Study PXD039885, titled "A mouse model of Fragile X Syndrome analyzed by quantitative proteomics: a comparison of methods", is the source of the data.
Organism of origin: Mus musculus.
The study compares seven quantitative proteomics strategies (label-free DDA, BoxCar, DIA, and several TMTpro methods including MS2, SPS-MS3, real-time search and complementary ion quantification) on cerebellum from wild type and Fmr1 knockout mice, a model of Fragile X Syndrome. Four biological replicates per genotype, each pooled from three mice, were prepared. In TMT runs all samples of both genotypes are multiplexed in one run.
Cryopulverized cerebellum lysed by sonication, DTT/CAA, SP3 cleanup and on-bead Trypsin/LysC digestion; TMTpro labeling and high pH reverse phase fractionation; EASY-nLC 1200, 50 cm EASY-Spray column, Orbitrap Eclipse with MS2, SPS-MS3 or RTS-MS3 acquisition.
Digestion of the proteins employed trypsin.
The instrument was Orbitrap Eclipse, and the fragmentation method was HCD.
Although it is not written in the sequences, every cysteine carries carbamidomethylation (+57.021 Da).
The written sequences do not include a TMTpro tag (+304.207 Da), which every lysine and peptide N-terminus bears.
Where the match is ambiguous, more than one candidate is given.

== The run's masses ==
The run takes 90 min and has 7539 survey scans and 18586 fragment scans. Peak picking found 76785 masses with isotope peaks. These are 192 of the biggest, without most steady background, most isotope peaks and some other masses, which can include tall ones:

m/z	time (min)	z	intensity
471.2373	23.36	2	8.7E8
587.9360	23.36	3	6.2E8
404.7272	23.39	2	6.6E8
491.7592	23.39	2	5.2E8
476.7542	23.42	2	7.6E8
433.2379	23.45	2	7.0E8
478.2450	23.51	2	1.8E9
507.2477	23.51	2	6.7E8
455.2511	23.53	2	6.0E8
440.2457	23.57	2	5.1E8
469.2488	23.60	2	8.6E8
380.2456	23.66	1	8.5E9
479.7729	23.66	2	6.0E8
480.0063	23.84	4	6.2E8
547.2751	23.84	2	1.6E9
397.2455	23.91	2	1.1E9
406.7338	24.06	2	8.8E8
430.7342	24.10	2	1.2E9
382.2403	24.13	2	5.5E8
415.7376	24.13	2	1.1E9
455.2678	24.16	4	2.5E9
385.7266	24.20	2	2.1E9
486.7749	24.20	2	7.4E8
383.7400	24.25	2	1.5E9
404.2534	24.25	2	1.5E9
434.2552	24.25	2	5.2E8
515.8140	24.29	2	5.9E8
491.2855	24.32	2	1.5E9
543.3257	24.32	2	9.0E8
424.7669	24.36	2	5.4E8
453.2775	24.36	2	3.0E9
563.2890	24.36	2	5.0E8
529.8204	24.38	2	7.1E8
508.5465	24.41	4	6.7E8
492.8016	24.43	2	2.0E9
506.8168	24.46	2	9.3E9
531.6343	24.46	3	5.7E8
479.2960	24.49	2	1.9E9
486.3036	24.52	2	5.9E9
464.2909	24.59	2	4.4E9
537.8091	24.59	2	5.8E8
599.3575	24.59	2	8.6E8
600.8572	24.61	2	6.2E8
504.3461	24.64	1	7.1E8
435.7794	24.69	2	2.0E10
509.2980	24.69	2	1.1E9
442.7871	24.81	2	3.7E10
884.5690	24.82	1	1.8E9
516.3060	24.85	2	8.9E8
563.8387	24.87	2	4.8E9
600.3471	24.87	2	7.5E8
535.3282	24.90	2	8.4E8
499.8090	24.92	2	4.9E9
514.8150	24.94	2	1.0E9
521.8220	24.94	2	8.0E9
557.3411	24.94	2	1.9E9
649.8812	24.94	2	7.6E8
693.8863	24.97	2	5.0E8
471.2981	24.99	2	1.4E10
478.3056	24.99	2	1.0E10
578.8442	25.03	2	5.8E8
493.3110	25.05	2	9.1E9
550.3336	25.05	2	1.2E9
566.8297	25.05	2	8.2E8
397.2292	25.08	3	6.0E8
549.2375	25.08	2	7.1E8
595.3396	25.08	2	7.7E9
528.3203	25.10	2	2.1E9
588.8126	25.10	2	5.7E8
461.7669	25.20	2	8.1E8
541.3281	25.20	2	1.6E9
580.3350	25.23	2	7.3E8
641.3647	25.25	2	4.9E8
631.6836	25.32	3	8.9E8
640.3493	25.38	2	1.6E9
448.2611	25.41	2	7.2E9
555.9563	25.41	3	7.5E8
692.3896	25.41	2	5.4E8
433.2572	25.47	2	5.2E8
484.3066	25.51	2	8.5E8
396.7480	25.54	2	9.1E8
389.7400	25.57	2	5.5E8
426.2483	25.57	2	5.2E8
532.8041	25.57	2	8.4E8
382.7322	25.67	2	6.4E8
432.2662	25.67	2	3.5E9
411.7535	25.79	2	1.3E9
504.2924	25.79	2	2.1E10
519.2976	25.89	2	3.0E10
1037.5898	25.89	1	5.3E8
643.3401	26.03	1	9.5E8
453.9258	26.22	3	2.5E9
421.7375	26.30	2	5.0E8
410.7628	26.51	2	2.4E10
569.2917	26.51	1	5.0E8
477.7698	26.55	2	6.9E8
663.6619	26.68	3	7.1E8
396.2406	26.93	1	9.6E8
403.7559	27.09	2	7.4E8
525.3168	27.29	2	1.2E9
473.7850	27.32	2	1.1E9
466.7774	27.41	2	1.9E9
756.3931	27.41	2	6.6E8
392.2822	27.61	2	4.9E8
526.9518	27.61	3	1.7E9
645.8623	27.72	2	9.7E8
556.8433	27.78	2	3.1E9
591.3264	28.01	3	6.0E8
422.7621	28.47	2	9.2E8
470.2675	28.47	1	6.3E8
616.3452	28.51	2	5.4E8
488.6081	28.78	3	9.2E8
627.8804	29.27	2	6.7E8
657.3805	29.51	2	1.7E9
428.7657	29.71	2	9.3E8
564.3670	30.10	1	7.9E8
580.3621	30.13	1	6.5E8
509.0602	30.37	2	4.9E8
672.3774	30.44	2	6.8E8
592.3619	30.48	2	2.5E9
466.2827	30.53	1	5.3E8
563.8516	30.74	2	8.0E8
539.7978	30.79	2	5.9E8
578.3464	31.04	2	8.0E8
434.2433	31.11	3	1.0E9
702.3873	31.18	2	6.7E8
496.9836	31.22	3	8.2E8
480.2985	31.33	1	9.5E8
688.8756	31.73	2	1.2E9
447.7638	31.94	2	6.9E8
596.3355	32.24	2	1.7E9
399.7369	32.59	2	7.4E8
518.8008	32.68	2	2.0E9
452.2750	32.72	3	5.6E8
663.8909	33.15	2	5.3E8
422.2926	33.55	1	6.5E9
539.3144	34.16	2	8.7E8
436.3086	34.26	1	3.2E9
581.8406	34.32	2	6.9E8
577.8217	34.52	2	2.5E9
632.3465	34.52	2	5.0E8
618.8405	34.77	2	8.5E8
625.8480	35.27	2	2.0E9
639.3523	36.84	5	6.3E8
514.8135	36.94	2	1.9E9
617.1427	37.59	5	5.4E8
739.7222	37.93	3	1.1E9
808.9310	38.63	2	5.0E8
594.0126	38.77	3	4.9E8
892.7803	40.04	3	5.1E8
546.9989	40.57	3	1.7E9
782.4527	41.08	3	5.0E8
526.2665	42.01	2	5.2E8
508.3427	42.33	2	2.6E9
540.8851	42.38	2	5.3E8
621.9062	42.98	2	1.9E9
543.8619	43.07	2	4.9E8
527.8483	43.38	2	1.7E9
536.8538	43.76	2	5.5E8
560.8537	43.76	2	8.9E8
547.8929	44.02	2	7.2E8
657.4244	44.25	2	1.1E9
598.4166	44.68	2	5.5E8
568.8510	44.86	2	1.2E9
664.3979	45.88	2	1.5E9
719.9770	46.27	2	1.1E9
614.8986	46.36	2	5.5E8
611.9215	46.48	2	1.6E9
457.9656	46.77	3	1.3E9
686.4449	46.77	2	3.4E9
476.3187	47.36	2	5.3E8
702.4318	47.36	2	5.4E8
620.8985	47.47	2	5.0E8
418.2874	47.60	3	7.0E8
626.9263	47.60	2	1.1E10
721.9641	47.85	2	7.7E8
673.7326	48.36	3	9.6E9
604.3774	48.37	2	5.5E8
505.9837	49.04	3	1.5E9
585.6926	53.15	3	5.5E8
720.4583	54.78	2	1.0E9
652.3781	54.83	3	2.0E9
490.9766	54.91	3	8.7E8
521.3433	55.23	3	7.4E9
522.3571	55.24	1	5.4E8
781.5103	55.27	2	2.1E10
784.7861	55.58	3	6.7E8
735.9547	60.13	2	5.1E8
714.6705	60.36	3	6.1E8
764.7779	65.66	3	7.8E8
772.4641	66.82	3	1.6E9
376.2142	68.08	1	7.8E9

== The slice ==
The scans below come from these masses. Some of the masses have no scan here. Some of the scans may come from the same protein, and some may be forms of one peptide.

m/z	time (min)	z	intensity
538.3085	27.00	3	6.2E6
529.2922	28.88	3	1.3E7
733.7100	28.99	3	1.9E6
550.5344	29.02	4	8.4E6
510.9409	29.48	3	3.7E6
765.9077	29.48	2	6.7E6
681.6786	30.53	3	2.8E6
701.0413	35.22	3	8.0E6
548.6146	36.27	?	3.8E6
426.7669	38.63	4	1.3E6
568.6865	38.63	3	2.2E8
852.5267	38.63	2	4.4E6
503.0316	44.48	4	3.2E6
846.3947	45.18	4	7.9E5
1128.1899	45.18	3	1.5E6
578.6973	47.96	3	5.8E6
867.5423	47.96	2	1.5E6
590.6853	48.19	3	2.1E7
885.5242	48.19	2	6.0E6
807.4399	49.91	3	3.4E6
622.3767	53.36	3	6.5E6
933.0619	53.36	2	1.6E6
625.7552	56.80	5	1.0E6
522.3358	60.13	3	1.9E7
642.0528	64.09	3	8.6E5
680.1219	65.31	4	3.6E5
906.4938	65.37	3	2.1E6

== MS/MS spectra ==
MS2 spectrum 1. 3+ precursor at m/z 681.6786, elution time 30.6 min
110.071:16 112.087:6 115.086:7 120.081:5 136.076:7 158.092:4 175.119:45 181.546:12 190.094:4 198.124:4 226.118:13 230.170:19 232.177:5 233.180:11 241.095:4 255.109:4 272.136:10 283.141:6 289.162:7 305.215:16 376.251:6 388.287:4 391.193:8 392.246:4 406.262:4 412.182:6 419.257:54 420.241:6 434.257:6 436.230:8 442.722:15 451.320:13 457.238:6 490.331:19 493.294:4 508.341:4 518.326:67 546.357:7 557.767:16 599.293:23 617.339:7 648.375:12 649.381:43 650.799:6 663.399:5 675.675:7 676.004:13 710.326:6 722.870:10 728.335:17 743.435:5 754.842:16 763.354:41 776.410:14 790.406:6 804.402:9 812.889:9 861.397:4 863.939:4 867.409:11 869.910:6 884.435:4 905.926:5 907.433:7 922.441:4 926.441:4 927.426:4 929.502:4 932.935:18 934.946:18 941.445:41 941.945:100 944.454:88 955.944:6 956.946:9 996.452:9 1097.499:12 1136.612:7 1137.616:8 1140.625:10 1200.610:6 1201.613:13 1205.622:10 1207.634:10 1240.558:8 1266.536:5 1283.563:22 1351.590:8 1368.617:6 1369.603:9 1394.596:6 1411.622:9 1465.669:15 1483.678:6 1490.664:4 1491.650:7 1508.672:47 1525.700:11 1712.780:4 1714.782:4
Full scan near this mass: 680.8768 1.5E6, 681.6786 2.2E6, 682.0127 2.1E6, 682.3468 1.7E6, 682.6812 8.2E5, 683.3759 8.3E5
Top hit: NVPQGETEREYFNR [99%]
Peaks accounted for:
175.119: y1
289.162: y2
436.230: y3
599.293: y4
728.335: y5
884.435: y6
442.722: y6(2+)
557.767: y8(2+)
650.799: y10(2+)
1525.700: y12
763.354: y12(2+)
812.889: y13(2+)
419.257: b1
518.326: b2
743.435: b4
929.502: b6
722.870: b10(2+)
804.402: b11(2+)
158.092: y1-NH3
272.136: y2-NH3
710.326: y5-H2O
867.409: y6-NH3
996.452: y7-NH3
1097.499: y8-NH3
1283.563: y10-NH3
1411.622: y11-NH3
1508.672: y12-NH3
754.842: y12-NH3(2+)
926.441: b13-NH3(2+)
490.331: a2
675.675: precursor-H2O(3+)
676.004: precursor-NH3(3+)
198.124: internal PQ-CO
226.118: internal PQ
283.141: internal PQG
412.182: internal PQGE
112.087: imm. R-NH3
120.081: imm. F
136.076: imm. Y
305.215: tag ion

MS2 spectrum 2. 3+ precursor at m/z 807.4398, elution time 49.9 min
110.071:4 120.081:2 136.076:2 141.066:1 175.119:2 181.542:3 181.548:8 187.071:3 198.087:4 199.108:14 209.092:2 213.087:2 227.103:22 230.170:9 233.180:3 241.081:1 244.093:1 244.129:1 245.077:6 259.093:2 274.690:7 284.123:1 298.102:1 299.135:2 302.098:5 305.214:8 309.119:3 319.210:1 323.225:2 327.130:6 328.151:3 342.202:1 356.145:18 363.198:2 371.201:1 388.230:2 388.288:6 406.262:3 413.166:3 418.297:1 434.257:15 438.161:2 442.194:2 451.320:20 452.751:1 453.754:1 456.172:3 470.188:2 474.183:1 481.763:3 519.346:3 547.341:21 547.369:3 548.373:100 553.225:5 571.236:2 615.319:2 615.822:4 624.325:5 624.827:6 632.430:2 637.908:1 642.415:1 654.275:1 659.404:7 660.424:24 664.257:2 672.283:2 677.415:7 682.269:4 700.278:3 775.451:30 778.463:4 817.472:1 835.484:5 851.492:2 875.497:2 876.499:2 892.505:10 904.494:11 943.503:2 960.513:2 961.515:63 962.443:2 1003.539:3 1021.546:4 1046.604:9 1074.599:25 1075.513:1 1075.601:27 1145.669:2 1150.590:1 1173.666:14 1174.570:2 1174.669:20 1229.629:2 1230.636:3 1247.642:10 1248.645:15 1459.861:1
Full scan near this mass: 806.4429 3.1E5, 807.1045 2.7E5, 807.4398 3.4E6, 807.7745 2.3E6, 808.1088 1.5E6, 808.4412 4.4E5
Top hit: ELIDEGIVPEEGGTEPK [99%]
Peaks accounted for:
451.320: y1
548.373: y2
274.690: y2(2+)
677.415: y3
778.463: y4
835.484: y5
892.505: y6
1021.546: y7
1150.590: y8
1247.642: y9
624.325: y9(2+)
434.257: b1
547.341: b2
660.424: b3
775.451: b4
904.494: b5
961.515: b6
1074.599: b7
1173.666: b8
659.404: y3-H2O
817.472: y5-H2O
1003.539: y7-H2O
1229.629: y9-H2O
615.319: y9-H2O(2+)
642.415: b3-H2O
943.503: b6-H2O
406.262: a1
519.346: a2
632.430: a3
876.499: a5
1046.604: a7
1145.669: a8
187.071: internal EG
199.108: internal PE-CO
209.092: internal PE-H2O
227.103: internal PE
241.081: internal EE-H2O
244.093: internal EGG
245.077: internal DE
259.093: internal EE
302.098: internal DEG
328.151: internal TEP
342.202: internal LID
356.145: internal PEE
413.166: internal PEEG
470.188: internal PEEGG
571.236: internal PEEGGT
305.214: tag ion
624.827: y9(2+) M+1
1075.601: b7 M+1
1230.636: y9-H2O M+1
1248.645: y9 M+1

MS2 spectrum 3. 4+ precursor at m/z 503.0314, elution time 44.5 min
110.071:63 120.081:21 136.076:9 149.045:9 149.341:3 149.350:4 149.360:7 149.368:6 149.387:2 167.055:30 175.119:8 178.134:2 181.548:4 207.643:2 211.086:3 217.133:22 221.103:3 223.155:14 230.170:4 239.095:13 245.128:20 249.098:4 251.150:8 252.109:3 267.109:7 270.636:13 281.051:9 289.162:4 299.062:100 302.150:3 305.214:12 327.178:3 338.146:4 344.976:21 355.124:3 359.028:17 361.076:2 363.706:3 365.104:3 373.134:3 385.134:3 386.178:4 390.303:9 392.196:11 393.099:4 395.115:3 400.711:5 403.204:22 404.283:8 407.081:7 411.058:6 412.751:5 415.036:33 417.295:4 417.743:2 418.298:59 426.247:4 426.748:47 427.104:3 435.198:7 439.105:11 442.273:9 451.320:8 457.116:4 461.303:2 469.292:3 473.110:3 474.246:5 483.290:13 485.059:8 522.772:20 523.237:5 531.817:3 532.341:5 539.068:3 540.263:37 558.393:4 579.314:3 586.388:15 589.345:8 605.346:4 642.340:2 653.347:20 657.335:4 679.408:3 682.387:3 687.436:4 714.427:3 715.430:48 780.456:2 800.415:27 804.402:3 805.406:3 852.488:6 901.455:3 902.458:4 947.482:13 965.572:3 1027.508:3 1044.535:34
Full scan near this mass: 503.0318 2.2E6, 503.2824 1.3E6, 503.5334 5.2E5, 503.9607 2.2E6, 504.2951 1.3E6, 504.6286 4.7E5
Top hit: LPAEHIPFFLHNNR [99%]
Peaks accounted for:
175.119: y1
289.162: y2
403.204: y3
540.263: y4
270.636: y4(2+)
653.347: y5
327.178: y5(2+)
800.415: y6
400.711: y6(2+)
947.482: y7
474.246: y7(2+)
1044.535: y8
522.772: y8(2+)
579.314: y9(2+)
418.298: b1
586.388: b3
715.430: b4
852.488: b5
426.748: b5(2+)
965.572: b6
483.290: b6(2+)
531.817: b7(2+)
605.346: b8(2+)
386.178: y3-NH3
523.237: y4-NH3
392.196: y6-NH3(2+)
1027.508: y8-NH3
417.743: b5-H2O(2+)
390.303: a1
558.393: a3
687.436: a4
217.133: internal PF-CO
223.155: internal HI-CO
245.128: internal PF
249.098: internal EH-H2O
251.150: internal HI
252.109: internal HN
267.109: internal EH
338.146: internal AEH
435.198: internal PAEH
642.340: internal PFFLH
110.071: imm. H
120.081: imm. F
305.214: tag ion

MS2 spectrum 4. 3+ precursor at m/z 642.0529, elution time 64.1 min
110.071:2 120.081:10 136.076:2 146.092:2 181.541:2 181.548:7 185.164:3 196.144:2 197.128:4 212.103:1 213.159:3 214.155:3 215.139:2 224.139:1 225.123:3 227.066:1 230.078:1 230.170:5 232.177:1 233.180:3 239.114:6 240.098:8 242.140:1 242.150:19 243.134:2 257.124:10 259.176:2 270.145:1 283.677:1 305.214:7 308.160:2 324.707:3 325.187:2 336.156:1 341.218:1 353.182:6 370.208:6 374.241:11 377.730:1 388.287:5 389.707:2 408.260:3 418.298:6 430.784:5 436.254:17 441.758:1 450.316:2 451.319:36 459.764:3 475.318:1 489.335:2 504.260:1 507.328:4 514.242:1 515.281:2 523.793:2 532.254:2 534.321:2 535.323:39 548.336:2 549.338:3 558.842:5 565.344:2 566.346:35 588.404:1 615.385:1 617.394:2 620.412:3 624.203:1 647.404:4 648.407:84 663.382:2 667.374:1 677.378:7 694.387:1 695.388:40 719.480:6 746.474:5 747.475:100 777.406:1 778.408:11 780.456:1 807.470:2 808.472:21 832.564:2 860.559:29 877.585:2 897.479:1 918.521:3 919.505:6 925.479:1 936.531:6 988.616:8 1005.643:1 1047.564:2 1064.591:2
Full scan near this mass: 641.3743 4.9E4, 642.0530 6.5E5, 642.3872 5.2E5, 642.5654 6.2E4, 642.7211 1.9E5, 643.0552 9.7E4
Top hit: MVLVLQQLEDK [99%]
Peaks accounted for:
451.319: y1
566.346: y2
283.677: y2(2+)
695.388: y3
808.472: y4
936.531: y5
1064.591: y6
436.254: b1
535.323: b2
648.407: b3
747.475: b4
860.559: b5
988.616: b6
548.336: y2-H2O
677.378: y3-H2O
918.521: y5-H2O
919.505: y5-NH3
459.764: y5-H2O(2+)
1047.564: y6-NH3
523.793: y6-H2O(2+)
408.260: a1
507.328: a2
620.412: a3
719.480: a4
832.564: a5
185.164: internal VL-CO
213.159: internal VL
214.155: internal LQ-CO
215.139: internal LE-CO
225.123: internal LE-H2O
242.150: internal LQ
243.134: internal LE
257.124: internal QQ
341.218: internal VLQ
370.208: internal LQQ
305.214: tag ion

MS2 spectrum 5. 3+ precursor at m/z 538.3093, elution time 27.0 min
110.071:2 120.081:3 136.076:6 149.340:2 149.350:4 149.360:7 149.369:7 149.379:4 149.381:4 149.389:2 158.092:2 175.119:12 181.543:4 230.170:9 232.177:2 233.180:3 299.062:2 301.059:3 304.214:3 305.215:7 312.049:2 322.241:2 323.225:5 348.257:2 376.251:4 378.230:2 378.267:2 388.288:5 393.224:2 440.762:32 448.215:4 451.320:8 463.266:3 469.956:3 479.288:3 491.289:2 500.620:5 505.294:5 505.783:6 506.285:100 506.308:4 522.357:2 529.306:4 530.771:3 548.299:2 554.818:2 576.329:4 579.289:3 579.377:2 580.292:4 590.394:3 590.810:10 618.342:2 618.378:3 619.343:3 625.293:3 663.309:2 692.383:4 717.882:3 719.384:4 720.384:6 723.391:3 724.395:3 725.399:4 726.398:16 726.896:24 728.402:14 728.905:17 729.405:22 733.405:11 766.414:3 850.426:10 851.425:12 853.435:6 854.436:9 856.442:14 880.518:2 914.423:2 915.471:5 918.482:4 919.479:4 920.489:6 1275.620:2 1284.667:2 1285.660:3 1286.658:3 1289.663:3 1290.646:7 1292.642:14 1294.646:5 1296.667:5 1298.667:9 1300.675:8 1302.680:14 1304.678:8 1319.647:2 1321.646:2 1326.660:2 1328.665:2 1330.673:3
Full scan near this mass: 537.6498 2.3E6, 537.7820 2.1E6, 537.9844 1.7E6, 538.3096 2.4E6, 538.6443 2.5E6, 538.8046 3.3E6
Top hit: AELDGSERK [90%]
Peaks accounted for:
451.320: y1
304.214: y2(2+)
880.518: y5
440.762: y5(2+)
554.818: y7(2+)
619.343: y8(2+)
376.251: b1
505.294: b2
618.378: b3
733.405: b4
348.257: a1
305.215: tag ion

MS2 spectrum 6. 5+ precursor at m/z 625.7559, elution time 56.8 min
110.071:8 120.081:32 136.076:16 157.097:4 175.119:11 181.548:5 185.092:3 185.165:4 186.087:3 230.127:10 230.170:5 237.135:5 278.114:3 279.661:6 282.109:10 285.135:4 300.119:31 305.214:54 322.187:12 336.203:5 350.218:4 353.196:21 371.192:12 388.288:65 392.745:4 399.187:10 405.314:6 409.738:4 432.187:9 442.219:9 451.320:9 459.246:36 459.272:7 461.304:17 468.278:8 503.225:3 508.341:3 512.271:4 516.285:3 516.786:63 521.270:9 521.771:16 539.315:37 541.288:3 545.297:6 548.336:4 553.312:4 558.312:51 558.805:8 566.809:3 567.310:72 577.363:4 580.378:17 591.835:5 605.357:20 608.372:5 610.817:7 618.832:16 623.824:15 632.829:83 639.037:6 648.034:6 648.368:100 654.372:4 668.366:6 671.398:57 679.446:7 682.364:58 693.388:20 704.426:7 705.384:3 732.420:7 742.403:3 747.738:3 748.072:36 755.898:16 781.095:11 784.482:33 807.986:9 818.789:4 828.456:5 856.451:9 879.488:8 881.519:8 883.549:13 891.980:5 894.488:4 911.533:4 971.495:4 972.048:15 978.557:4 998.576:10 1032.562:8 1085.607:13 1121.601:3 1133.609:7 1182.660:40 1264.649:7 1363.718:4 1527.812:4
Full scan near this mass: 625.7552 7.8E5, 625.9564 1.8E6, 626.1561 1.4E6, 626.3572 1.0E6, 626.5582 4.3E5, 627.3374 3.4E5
Top hit: REDIVDTMVFKPSDVLLVHFR [99%]
Peaks accounted for:
175.119: y1
322.187: y2
459.246: y3
230.127: y3(2+)
558.312: y4
279.661: y4(2+)
671.398: y5
336.203: y5(2+)
784.482: y6
392.745: y6(2+)
883.549: y7
998.576: y8
1085.607: y9
1182.660: y10
591.835: y10(2+)
807.986: y11(2+)
881.519: y12(2+)
705.384: b3
353.196: b3(2+)
409.738: b4(2+)
459.272: b5(2+)
1032.562: b6
516.786: b6(2+)
1133.609: b7
567.310: b7(2+)
1264.649: b8
632.829: b8(2+)
1363.718: b9
682.364: b9(2+)
755.898: b10(2+)
972.048: b11(2+)
648.368: b11(3+)
1121.601: b14(2+)
748.072: b14(3+)
781.095: b15(3+)
818.789: b16(3+)
442.219: y3-NH3
541.288: y4-NH3
654.372: y5-NH3
623.824: b8-H2O(2+)
157.097: internal PS-CO
185.092: internal PS
237.135: internal VH
282.109: internal PSD-H2O
285.135: internal HF
300.119: internal PSD
350.218: internal LVH
399.187: internal PSDV
512.271: internal PSDVL
580.378: internal FK
679.446: internal VFK
732.420: internal KPSD
110.071: imm. H
120.081: imm. F
305.214: tag ion

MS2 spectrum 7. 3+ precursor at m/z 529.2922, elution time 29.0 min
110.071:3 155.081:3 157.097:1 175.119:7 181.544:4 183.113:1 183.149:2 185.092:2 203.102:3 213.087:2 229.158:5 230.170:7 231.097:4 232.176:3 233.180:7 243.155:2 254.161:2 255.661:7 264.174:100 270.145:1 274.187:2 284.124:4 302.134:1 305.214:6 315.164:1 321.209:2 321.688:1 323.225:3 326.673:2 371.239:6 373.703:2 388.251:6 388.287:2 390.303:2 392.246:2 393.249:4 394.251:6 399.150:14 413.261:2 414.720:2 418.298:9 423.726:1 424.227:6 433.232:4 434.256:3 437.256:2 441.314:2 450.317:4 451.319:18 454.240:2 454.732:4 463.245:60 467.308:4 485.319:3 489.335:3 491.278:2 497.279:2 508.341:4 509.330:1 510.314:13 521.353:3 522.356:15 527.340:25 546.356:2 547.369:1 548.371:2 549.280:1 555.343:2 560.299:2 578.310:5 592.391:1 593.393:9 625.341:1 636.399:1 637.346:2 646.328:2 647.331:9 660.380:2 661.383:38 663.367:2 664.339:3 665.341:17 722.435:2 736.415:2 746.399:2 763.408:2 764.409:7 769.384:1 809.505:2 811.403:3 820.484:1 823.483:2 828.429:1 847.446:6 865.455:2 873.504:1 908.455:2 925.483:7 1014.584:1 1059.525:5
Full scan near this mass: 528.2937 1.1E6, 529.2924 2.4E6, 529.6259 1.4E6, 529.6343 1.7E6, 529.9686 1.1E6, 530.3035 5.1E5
Top hit: LAGDPGEDPRVR [99%]
Peaks accounted for:
175.119: y1
274.187: y2
527.340: y4
264.174: y4(2+)
321.688: y5(2+)
828.429: y7
414.720: y7(2+)
925.483: y8
463.245: y8(2+)
418.298: b1
489.335: b2
546.356: b3
661.383: b4
1059.525: b8
413.261: y3-NH3
509.330: y4-H2O
510.314: y4-NH3
255.661: y4-NH3(2+)
625.341: y5-NH3
811.403: y7-NH3
908.455: y8-NH3
454.240: y8-H2O(2+)
454.732: y8-NH3(2+)
390.303: a1
155.081: internal PG
185.092: internal DP-CO
213.087: internal DP
254.161: internal PR
284.124: internal PGE
399.150: internal DPGE
305.214: tag ion

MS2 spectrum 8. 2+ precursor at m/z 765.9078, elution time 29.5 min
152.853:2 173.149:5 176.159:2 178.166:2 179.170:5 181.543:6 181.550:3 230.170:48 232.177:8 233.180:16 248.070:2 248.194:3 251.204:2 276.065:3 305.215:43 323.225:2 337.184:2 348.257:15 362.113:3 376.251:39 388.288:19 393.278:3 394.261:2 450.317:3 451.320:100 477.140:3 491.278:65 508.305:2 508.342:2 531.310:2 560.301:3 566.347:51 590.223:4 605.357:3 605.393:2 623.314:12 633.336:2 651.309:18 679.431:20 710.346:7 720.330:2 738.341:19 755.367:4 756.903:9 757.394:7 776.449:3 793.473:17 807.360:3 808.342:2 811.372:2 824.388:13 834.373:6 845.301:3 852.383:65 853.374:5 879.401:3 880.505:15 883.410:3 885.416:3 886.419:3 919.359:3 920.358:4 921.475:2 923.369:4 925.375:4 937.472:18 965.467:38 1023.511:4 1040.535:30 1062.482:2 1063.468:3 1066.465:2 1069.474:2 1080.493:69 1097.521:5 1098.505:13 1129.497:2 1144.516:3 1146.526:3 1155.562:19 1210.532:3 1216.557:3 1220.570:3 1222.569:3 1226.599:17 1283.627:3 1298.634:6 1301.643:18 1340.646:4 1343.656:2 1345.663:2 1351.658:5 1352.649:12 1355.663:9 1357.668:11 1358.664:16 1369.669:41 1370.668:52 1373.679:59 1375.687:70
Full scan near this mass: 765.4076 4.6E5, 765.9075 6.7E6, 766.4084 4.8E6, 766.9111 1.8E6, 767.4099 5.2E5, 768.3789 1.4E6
Top hit: ADCSNIDK [99%]
Peaks accounted for:
451.320: y1
566.347: y2
679.431: y3
793.473: y4
880.505: y5
1040.535: y6
1155.562: y7
376.251: b1
491.278: b2
651.309: b3
738.341: b4
852.383: b5
965.467: b6
1080.493: b7
776.449: y4-NH3
1023.511: y6-NH3
720.330: b4-H2O
834.373: b5-H2O
1062.482: b7-H2O
1063.468: b7-NH3
348.257: a1
623.314: a3
710.346: a4
824.388: a5
937.472: a6
756.903: precursor-H2O(2+)
757.394: precursor-NH3(2+)
248.070: internal CS
276.065: internal DC
362.113: internal CSN
477.140: internal DCSN
305.215: tag ion

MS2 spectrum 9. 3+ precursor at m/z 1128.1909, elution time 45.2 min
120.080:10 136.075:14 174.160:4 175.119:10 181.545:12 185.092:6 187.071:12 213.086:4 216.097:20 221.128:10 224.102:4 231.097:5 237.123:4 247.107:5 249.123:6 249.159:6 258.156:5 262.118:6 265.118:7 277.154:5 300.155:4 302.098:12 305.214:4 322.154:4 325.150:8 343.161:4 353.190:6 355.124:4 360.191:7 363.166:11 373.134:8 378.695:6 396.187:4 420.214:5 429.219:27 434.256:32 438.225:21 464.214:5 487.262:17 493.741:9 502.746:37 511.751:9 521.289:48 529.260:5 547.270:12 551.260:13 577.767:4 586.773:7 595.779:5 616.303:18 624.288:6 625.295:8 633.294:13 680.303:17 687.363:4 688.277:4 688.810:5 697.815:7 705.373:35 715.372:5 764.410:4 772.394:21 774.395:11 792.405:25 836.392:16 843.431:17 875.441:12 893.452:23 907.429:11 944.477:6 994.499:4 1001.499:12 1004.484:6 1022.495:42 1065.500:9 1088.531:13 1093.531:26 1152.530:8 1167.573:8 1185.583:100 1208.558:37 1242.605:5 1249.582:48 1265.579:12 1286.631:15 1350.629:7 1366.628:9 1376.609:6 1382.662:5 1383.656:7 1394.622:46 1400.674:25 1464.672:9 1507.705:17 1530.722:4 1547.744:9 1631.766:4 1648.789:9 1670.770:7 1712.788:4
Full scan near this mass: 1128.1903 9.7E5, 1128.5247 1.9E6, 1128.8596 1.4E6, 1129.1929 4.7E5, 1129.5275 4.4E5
Top hit: ESPSSTEADGELYTFNTPSGTAGVETQM(+15.99)R [99%]
Peaks accounted for:
175.119: y1
322.154: y2
551.260: y4
680.303: y5
836.392: y7
907.429: y8
1065.500: y10
1152.530: y11
1249.582: y12
625.295: y12(2+)
1350.629: y13
1464.672: y14
1712.788: y16
434.256: b1
521.289: b2
705.373: b4
792.405: b5
893.452: b6
1022.495: b7
1093.531: b8
1208.558: b9
1265.579: b10
1394.622: b11
1507.705: b12
1670.770: b13
258.156: y2-CH4SO
487.262: y4-CH4SO
616.303: y5-CH4SO
715.372: y6-CH4SO
772.394: y7-CH4SO
843.431: y8-CH4SO
944.477: y9-CH4SO
1001.499: y10-CH4SO
1088.531: y11-CH4SO
1185.583: y12-CH4SO
1286.631: y13-CH4SO
1400.674: y14-CH4SO
1547.744: y15-CH4SO
1648.789: y16-CH4SO
687.363: b4-H2O
774.395: b5-H2O
875.441: b6-H2O
1004.484: b7-H2O
1376.609: b11-H2O
764.410: a5
994.499: a7
1366.628: a11
185.092: internal SP
187.071: internal AD
213.086: internal TE-H2O
216.097: internal NT
221.128: internal TF-CO
231.097: internal TE
237.123: internal YT-CO
247.107: internal YT-H2O
249.123: internal TF
249.159: internal LY-CO
262.118: internal FN
265.118: internal YT
277.154: internal LY
300.155: internal GEL
302.098: internal DGE
343.161: internal TPSG
363.166: internal TFN
373.134: internal EADG
464.214: internal TFNT
120.080: imm. F
136.075: imm. Y
305.214: tag ion

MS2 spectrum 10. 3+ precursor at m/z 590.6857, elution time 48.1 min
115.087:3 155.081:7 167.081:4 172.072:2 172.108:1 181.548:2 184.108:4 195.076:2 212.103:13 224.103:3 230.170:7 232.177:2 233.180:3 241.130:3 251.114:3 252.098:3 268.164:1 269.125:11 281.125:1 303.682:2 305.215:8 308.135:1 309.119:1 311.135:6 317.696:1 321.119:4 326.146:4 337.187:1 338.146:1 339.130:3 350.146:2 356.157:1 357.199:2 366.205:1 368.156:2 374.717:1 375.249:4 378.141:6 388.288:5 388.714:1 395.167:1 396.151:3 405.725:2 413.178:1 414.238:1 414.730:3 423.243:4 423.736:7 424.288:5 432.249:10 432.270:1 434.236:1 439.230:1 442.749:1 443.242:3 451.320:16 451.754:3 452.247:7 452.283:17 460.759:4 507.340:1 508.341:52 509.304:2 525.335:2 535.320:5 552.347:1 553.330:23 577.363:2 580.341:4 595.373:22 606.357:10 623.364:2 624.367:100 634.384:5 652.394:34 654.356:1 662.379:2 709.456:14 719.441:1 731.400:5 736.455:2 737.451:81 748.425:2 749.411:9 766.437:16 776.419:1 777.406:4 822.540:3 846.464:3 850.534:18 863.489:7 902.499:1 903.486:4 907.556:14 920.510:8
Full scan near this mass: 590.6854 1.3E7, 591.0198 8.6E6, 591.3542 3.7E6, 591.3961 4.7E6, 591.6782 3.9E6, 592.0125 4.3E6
Top hit: FTAIIGPNGSGK [99%]
Peaks accounted for:
451.320: y1
508.341: y2
595.373: y3
652.394: y4
766.437: y5
863.489: y6
432.249: y6(2+)
920.510: y7
460.759: y7(2+)
452.283: b1
553.330: b2
624.367: b3
737.451: b4
850.534: b5
907.556: b6
577.363: y3-H2O
634.384: y4-H2O
317.696: y4-H2O(2+)
748.425: y5-H2O
749.411: y5-NH3
374.717: y5-H2O(2+)
846.464: y6-NH3
423.243: y6-H2O(2+)
423.736: y6-NH3(2+)
902.499: y7-H2O
903.486: y7-NH3
451.754: y7-H2O(2+)
452.247: y7-NH3(2+)
535.320: b2-H2O
606.357: b3-H2O
719.441: b4-H2O
424.288: a1
525.335: a2
709.456: a4
822.540: a5
155.081: internal GP
172.072: internal NG
184.108: internal PN-CO
212.103: internal PN
268.164: internal IGP
269.125: internal GPN
326.146: internal GPNG
356.157: internal PNGS
413.178: internal PNGSG
305.215: tag ion

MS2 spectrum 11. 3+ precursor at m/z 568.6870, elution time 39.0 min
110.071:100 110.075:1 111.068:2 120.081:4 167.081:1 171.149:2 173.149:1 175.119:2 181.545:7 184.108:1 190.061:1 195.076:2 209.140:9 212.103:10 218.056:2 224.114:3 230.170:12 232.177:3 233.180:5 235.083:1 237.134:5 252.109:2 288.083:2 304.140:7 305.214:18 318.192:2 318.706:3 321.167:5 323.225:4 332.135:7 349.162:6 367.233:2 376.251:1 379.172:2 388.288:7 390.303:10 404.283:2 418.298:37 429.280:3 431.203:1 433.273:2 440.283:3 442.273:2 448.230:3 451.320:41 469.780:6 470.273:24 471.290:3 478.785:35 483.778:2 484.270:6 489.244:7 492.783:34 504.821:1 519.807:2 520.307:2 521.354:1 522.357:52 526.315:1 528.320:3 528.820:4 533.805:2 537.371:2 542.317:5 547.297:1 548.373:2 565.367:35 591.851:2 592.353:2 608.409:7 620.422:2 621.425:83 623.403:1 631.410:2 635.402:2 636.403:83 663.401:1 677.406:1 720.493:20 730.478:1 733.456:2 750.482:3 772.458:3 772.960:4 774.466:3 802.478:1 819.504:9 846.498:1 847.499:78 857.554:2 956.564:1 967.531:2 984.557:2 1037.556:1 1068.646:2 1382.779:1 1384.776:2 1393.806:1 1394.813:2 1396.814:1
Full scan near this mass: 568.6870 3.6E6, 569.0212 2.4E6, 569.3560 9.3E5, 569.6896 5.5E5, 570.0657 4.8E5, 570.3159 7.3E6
Top hit: IFAPNHVVAK [99%]
Peaks accounted for:
451.320: y1
522.357: y2
621.425: y3
720.493: y4
857.554: y5
429.280: y5(2+)
1068.646: y7
418.298: b1
565.367: b2
636.403: b3
733.456: b4
847.499: b5
984.557: b6
492.783: b6(2+)
542.317: b7(2+)
591.851: b8(2+)
526.315: y7-NH3(2+)
967.531: b6-NH3
483.778: b6-H2O(2+)
484.270: b6-NH3(2+)
533.805: b7-NH3(2+)
390.303: a1
537.371: a2
608.409: a3
819.504: a5
956.564: a6
184.108: internal PN-CO
209.140: internal HV-CO
212.103: internal PN
224.114: internal NH-CO
237.134: internal HV
252.109: internal NH
349.162: internal PNH
448.230: internal PNHV
547.297: internal PNHVV
110.071: imm. H
120.081: imm. F
305.214: tag ion
592.353: b8(2+) M+1

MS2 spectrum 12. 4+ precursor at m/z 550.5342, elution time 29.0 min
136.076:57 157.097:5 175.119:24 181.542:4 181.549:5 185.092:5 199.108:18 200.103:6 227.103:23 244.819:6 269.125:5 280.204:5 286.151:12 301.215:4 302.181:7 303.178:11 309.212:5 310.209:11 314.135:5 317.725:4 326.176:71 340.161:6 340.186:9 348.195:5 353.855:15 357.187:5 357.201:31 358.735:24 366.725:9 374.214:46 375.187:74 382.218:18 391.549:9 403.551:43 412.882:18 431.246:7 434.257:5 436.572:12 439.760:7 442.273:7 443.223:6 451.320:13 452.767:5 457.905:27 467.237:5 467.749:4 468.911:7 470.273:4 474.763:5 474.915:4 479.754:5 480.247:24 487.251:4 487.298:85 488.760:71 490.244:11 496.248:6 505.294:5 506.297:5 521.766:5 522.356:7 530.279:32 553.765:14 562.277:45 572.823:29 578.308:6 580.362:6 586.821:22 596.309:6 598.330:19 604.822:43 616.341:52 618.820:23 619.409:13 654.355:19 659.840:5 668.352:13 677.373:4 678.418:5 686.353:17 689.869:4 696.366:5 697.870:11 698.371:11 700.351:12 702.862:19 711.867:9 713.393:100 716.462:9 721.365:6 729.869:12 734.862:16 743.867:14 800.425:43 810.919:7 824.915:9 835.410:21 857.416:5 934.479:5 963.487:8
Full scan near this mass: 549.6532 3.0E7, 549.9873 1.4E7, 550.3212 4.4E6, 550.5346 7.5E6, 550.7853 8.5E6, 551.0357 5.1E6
Top hit: RRDEDM(+15.99)LYSPELAQR [99%]
Peaks accounted for:
175.119: y1
303.178: y2
374.214: y3
487.298: y4
616.341: y5
713.393: y6
357.201: y6(2+)
800.425: y7
963.487: y8
309.212: b2(2+)
366.725: b3(2+)
244.819: b3(3+)
431.246: b4(2+)
488.760: b5(2+)
326.176: b5(3+)
562.277: b6(2+)
375.187: b6(3+)
618.820: b7(2+)
412.882: b7(3+)
700.351: b8(2+)
467.237: b8(3+)
743.867: b9(2+)
496.248: b9(3+)
286.151: y2-NH3
357.187: y3-NH3
470.273: y4-NH3
598.330: y5-H2O
696.366: y6-NH3
348.195: y6-H2O(2+)
530.279: y9-NH3(2+)
479.754: b5-H2O(2+)
480.247: b5-NH3(2+)
553.765: b6-NH3(2+)
734.862: b9-H2O(2+)
157.097: internal SP-CO
185.092: internal SP
199.108: internal PE-CO
200.103: internal AQ
227.103: internal PE
314.135: internal SPE
340.186: internal PEL
136.076: imm. Y

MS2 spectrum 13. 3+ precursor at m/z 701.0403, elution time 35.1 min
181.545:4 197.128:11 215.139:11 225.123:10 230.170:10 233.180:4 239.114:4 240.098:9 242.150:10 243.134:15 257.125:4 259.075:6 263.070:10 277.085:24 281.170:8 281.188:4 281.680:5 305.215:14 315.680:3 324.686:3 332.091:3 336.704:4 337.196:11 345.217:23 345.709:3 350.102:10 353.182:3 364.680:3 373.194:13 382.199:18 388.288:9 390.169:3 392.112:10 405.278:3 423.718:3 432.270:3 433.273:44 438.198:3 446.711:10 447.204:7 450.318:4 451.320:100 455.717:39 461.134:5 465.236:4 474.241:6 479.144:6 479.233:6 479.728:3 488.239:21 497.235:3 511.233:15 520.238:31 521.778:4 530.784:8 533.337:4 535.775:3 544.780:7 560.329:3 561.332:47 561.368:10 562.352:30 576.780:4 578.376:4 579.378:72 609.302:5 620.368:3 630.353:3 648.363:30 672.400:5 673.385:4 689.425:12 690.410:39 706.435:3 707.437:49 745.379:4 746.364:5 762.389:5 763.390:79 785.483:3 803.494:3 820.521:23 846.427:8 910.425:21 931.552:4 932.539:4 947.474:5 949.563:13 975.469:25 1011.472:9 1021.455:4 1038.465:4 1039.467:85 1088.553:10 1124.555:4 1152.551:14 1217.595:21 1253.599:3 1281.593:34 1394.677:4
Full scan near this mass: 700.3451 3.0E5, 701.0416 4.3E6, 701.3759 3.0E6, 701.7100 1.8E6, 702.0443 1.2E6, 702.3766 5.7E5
Top hit: QQSDM(+15.99)ELEIQQK [99%]
Peaks accounted for:
451.320: y1
579.378: y2
707.437: y3
820.521: y4
949.563: y5
433.273: b1
561.332: b2
648.363: b3
763.390: b4
910.425: b5
1039.467: b6
1152.551: b7
1281.593: b8
1394.677: b9
561.368: y2-H2O
562.352: y2-NH3
281.680: y2-NH3(2+)
689.425: y3-H2O
690.410: y3-NH3
345.709: y3-NH3(2+)
803.494: y4-NH3
931.552: y5-H2O
932.539: y5-NH3
762.389: y10-NH3(2+)
630.353: b3-H2O
745.379: b4-H2O
746.364: b4-NH3
846.427: b5-CH4SO
975.469: b6-CH4SO
1021.455: b6-H2O
1088.553: b7-CH4SO
1217.595: b8-CH4SO
405.278: a1
533.337: a2
620.368: a3
1011.472: a6
1124.555: a7
1253.599: a8
215.139: internal EL-CO
225.123: internal EL-H2O
242.150: internal IQ
243.134: internal EL
257.125: internal QQ
259.075: internal M(+15.99)E-H2O
263.070: internal DM(+15.99)
277.085: internal M(+15.99)E
332.091: internal SDM(+15.99)-H2O
350.102: internal SDM(+15.99)
390.169: internal M(+15.99)EL
392.112: internal DM(+15.99)E
479.144: internal SDM(+15.99)E
305.215: tag ion

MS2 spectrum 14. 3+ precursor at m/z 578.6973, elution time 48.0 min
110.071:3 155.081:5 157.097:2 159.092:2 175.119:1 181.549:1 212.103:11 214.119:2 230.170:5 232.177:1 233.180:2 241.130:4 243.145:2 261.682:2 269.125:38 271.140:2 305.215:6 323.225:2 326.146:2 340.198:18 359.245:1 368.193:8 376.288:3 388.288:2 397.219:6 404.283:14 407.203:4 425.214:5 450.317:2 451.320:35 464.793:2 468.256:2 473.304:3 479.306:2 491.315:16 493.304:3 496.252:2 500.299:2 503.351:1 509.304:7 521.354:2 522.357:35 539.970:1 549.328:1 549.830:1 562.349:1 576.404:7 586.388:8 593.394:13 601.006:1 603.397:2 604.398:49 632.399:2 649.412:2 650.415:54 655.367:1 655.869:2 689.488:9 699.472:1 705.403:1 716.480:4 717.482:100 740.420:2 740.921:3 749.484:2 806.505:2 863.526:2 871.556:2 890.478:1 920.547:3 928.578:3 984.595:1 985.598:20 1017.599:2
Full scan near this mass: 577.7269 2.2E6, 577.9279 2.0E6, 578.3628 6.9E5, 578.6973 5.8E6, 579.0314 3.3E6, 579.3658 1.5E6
Top hit: VSLLPGGGVGAAK [99%]
Peaks accounted for:
451.320: y1
522.357: y2
261.682: y2(2+)
593.394: y3
650.415: y4
749.484: y5
806.505: y6
863.526: y7
920.547: y8
1017.599: y9
509.304: y9(2+)
404.283: b1
491.315: b2
604.398: b3
717.482: b4
871.556: b6
928.578: b7
985.598: b8
473.304: b2-H2O
586.388: b3-H2O
699.472: b4-H2O
376.288: a1
576.404: a3
689.488: a4
155.081: internal PG
157.097: internal GV
212.103: internal PGG
214.119: internal GGV
269.125: internal PGGG
271.140: internal GGGV
368.193: internal PGGGV
425.214: internal PGGGVG
305.215: tag ion

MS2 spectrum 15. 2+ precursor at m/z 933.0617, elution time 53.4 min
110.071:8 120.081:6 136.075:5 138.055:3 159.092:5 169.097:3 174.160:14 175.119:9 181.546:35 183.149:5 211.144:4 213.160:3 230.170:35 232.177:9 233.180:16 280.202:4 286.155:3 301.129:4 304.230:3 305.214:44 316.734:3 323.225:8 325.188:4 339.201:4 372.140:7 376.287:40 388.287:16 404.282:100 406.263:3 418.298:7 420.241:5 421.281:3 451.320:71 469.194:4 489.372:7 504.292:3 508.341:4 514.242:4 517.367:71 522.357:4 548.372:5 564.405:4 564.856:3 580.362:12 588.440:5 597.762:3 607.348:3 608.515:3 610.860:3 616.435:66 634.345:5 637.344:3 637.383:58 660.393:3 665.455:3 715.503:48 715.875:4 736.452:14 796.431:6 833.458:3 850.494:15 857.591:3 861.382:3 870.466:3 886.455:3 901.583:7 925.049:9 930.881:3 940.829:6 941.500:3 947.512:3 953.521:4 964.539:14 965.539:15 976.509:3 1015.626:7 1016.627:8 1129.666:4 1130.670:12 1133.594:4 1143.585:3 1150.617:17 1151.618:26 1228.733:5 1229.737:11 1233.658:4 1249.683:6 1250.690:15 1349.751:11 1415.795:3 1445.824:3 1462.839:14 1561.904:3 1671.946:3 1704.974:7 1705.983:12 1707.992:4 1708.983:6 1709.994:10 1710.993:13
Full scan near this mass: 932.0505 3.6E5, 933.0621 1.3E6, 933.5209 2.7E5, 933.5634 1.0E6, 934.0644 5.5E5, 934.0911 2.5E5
Top hit: VIVVWNNVGEK [99%]
Peaks accounted for:
451.320: y1
580.362: y2
637.383: y3
736.452: y4
850.494: y5
964.539: y6
1150.617: y7
1249.683: y8
404.282: b1
517.367: b2
616.435: b3
715.503: b4
901.583: b5
1015.626: b6
1129.666: b7
1228.733: b8
947.512: y6-NH3
1133.594: y7-NH3
376.287: a1
489.372: a2
588.440: a3
213.160: internal IV
286.155: internal VW
301.129: internal WN
514.242: internal VWNN
159.092: imm. W
305.214: tag ion
965.539: y6 M+1
1016.627: b6 M+1

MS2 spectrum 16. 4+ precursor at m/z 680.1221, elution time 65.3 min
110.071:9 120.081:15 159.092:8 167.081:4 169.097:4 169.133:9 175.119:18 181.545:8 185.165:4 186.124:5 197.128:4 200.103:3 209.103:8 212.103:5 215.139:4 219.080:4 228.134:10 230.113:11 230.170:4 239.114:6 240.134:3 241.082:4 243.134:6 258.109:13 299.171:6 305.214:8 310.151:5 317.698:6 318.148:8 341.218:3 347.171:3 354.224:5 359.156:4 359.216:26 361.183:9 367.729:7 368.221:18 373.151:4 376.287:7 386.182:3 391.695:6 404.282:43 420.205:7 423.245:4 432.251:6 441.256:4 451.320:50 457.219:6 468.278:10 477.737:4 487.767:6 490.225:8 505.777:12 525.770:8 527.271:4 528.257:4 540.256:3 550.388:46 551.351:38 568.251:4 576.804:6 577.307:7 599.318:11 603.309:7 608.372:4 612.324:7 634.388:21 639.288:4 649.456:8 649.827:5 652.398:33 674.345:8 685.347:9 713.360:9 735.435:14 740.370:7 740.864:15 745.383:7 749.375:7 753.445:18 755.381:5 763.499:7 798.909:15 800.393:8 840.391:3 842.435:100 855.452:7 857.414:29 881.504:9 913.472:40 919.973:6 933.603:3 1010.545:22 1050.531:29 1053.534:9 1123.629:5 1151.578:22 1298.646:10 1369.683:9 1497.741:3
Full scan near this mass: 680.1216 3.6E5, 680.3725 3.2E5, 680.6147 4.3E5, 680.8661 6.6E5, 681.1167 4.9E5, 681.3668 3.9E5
Top hit: YMNSGPVVAM(+15.99)VWEGLNVVK [99%]
Peaks accounted for:
451.320: y1
550.388: y2
649.456: y3
763.499: y4
933.603: y6
468.278: b1
599.318: b2
713.360: b3
800.393: b4
857.414: b5
1053.534: b7
840.391: b5-NH3
159.092: imm. W
305.214: tag ion

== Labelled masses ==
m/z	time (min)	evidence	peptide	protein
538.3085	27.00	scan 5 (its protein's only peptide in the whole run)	AELDGSERK	Nid2 (rests on one peptide)
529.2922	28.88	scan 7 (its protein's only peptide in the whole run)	LAGDPGEDPRVR	Pdxp (rests on one peptide)
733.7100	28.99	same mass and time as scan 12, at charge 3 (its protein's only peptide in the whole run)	RRDEDM(+15.99)LYSPELAQR	Wbp11 (rests on one peptide)
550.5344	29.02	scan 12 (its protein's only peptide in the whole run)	RRDEDM(+15.99)LYSPELAQR	Wbp11 (rests on one peptide)
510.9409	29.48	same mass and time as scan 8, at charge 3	ADCSNIDK	Mob4
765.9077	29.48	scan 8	ADCSNIDK	Mob4
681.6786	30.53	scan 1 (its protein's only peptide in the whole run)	NVPQGETEREYFNR	Rbbp6 (rests on one peptide)
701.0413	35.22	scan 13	QQSDM(+15.99)ELEIQQK	Iars2
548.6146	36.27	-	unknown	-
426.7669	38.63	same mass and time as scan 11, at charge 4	IFAPNHVVAK	Rpl18a
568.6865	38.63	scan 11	IFAPNHVVAK	Rpl18a
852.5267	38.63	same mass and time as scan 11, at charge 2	IFAPNHVVAK	Rpl18a
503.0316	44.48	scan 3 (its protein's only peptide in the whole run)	LPAEHIPFFLHNNR	Eogt (rests on one peptide)
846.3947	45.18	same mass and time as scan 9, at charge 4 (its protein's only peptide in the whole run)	ESPSSTEADGELYTFNTPSGTAGVETQM(+15.99)R	Gab1 (rests on one peptide)
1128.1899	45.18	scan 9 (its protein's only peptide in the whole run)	ESPSSTEADGELYTFNTPSGTAGVETQM(+15.99)R	Gab1 (rests on one peptide)
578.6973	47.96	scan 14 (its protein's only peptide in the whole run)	VSLLPGGGVGAAK	Arhgef11 (rests on one peptide)
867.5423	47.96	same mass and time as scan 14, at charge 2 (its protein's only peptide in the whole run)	VSLLPGGGVGAAK	Arhgef11 (rests on one peptide)
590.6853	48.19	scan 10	FTAIIGPNGSGK	Smc1a
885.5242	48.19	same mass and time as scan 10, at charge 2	FTAIIGPNGSGK	Smc1a
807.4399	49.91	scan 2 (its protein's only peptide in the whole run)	ELIDEGIVPEEGGTEPK	Zc3hc1 (rests on one peptide)
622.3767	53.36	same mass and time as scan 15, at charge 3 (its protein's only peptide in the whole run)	VIVVWNNVGEK	Extl2 (rests on one peptide)
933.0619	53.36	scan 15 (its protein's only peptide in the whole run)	VIVVWNNVGEK	Extl2 (rests on one peptide)
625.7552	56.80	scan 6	REDIVDTMVFKPSDVLLVHFR	Atxn2l (or a close relative)
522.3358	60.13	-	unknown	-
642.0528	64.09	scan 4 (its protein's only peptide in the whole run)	MVLVLQQLEDK	Gstt2 (rests on one peptide)
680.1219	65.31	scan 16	YMNSGPVVAM(+15.99)VWEGLNVVK	Nme1nme2
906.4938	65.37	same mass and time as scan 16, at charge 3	YMNSGPVVAM(+15.99)VWEGLNVVK	Nme1nme2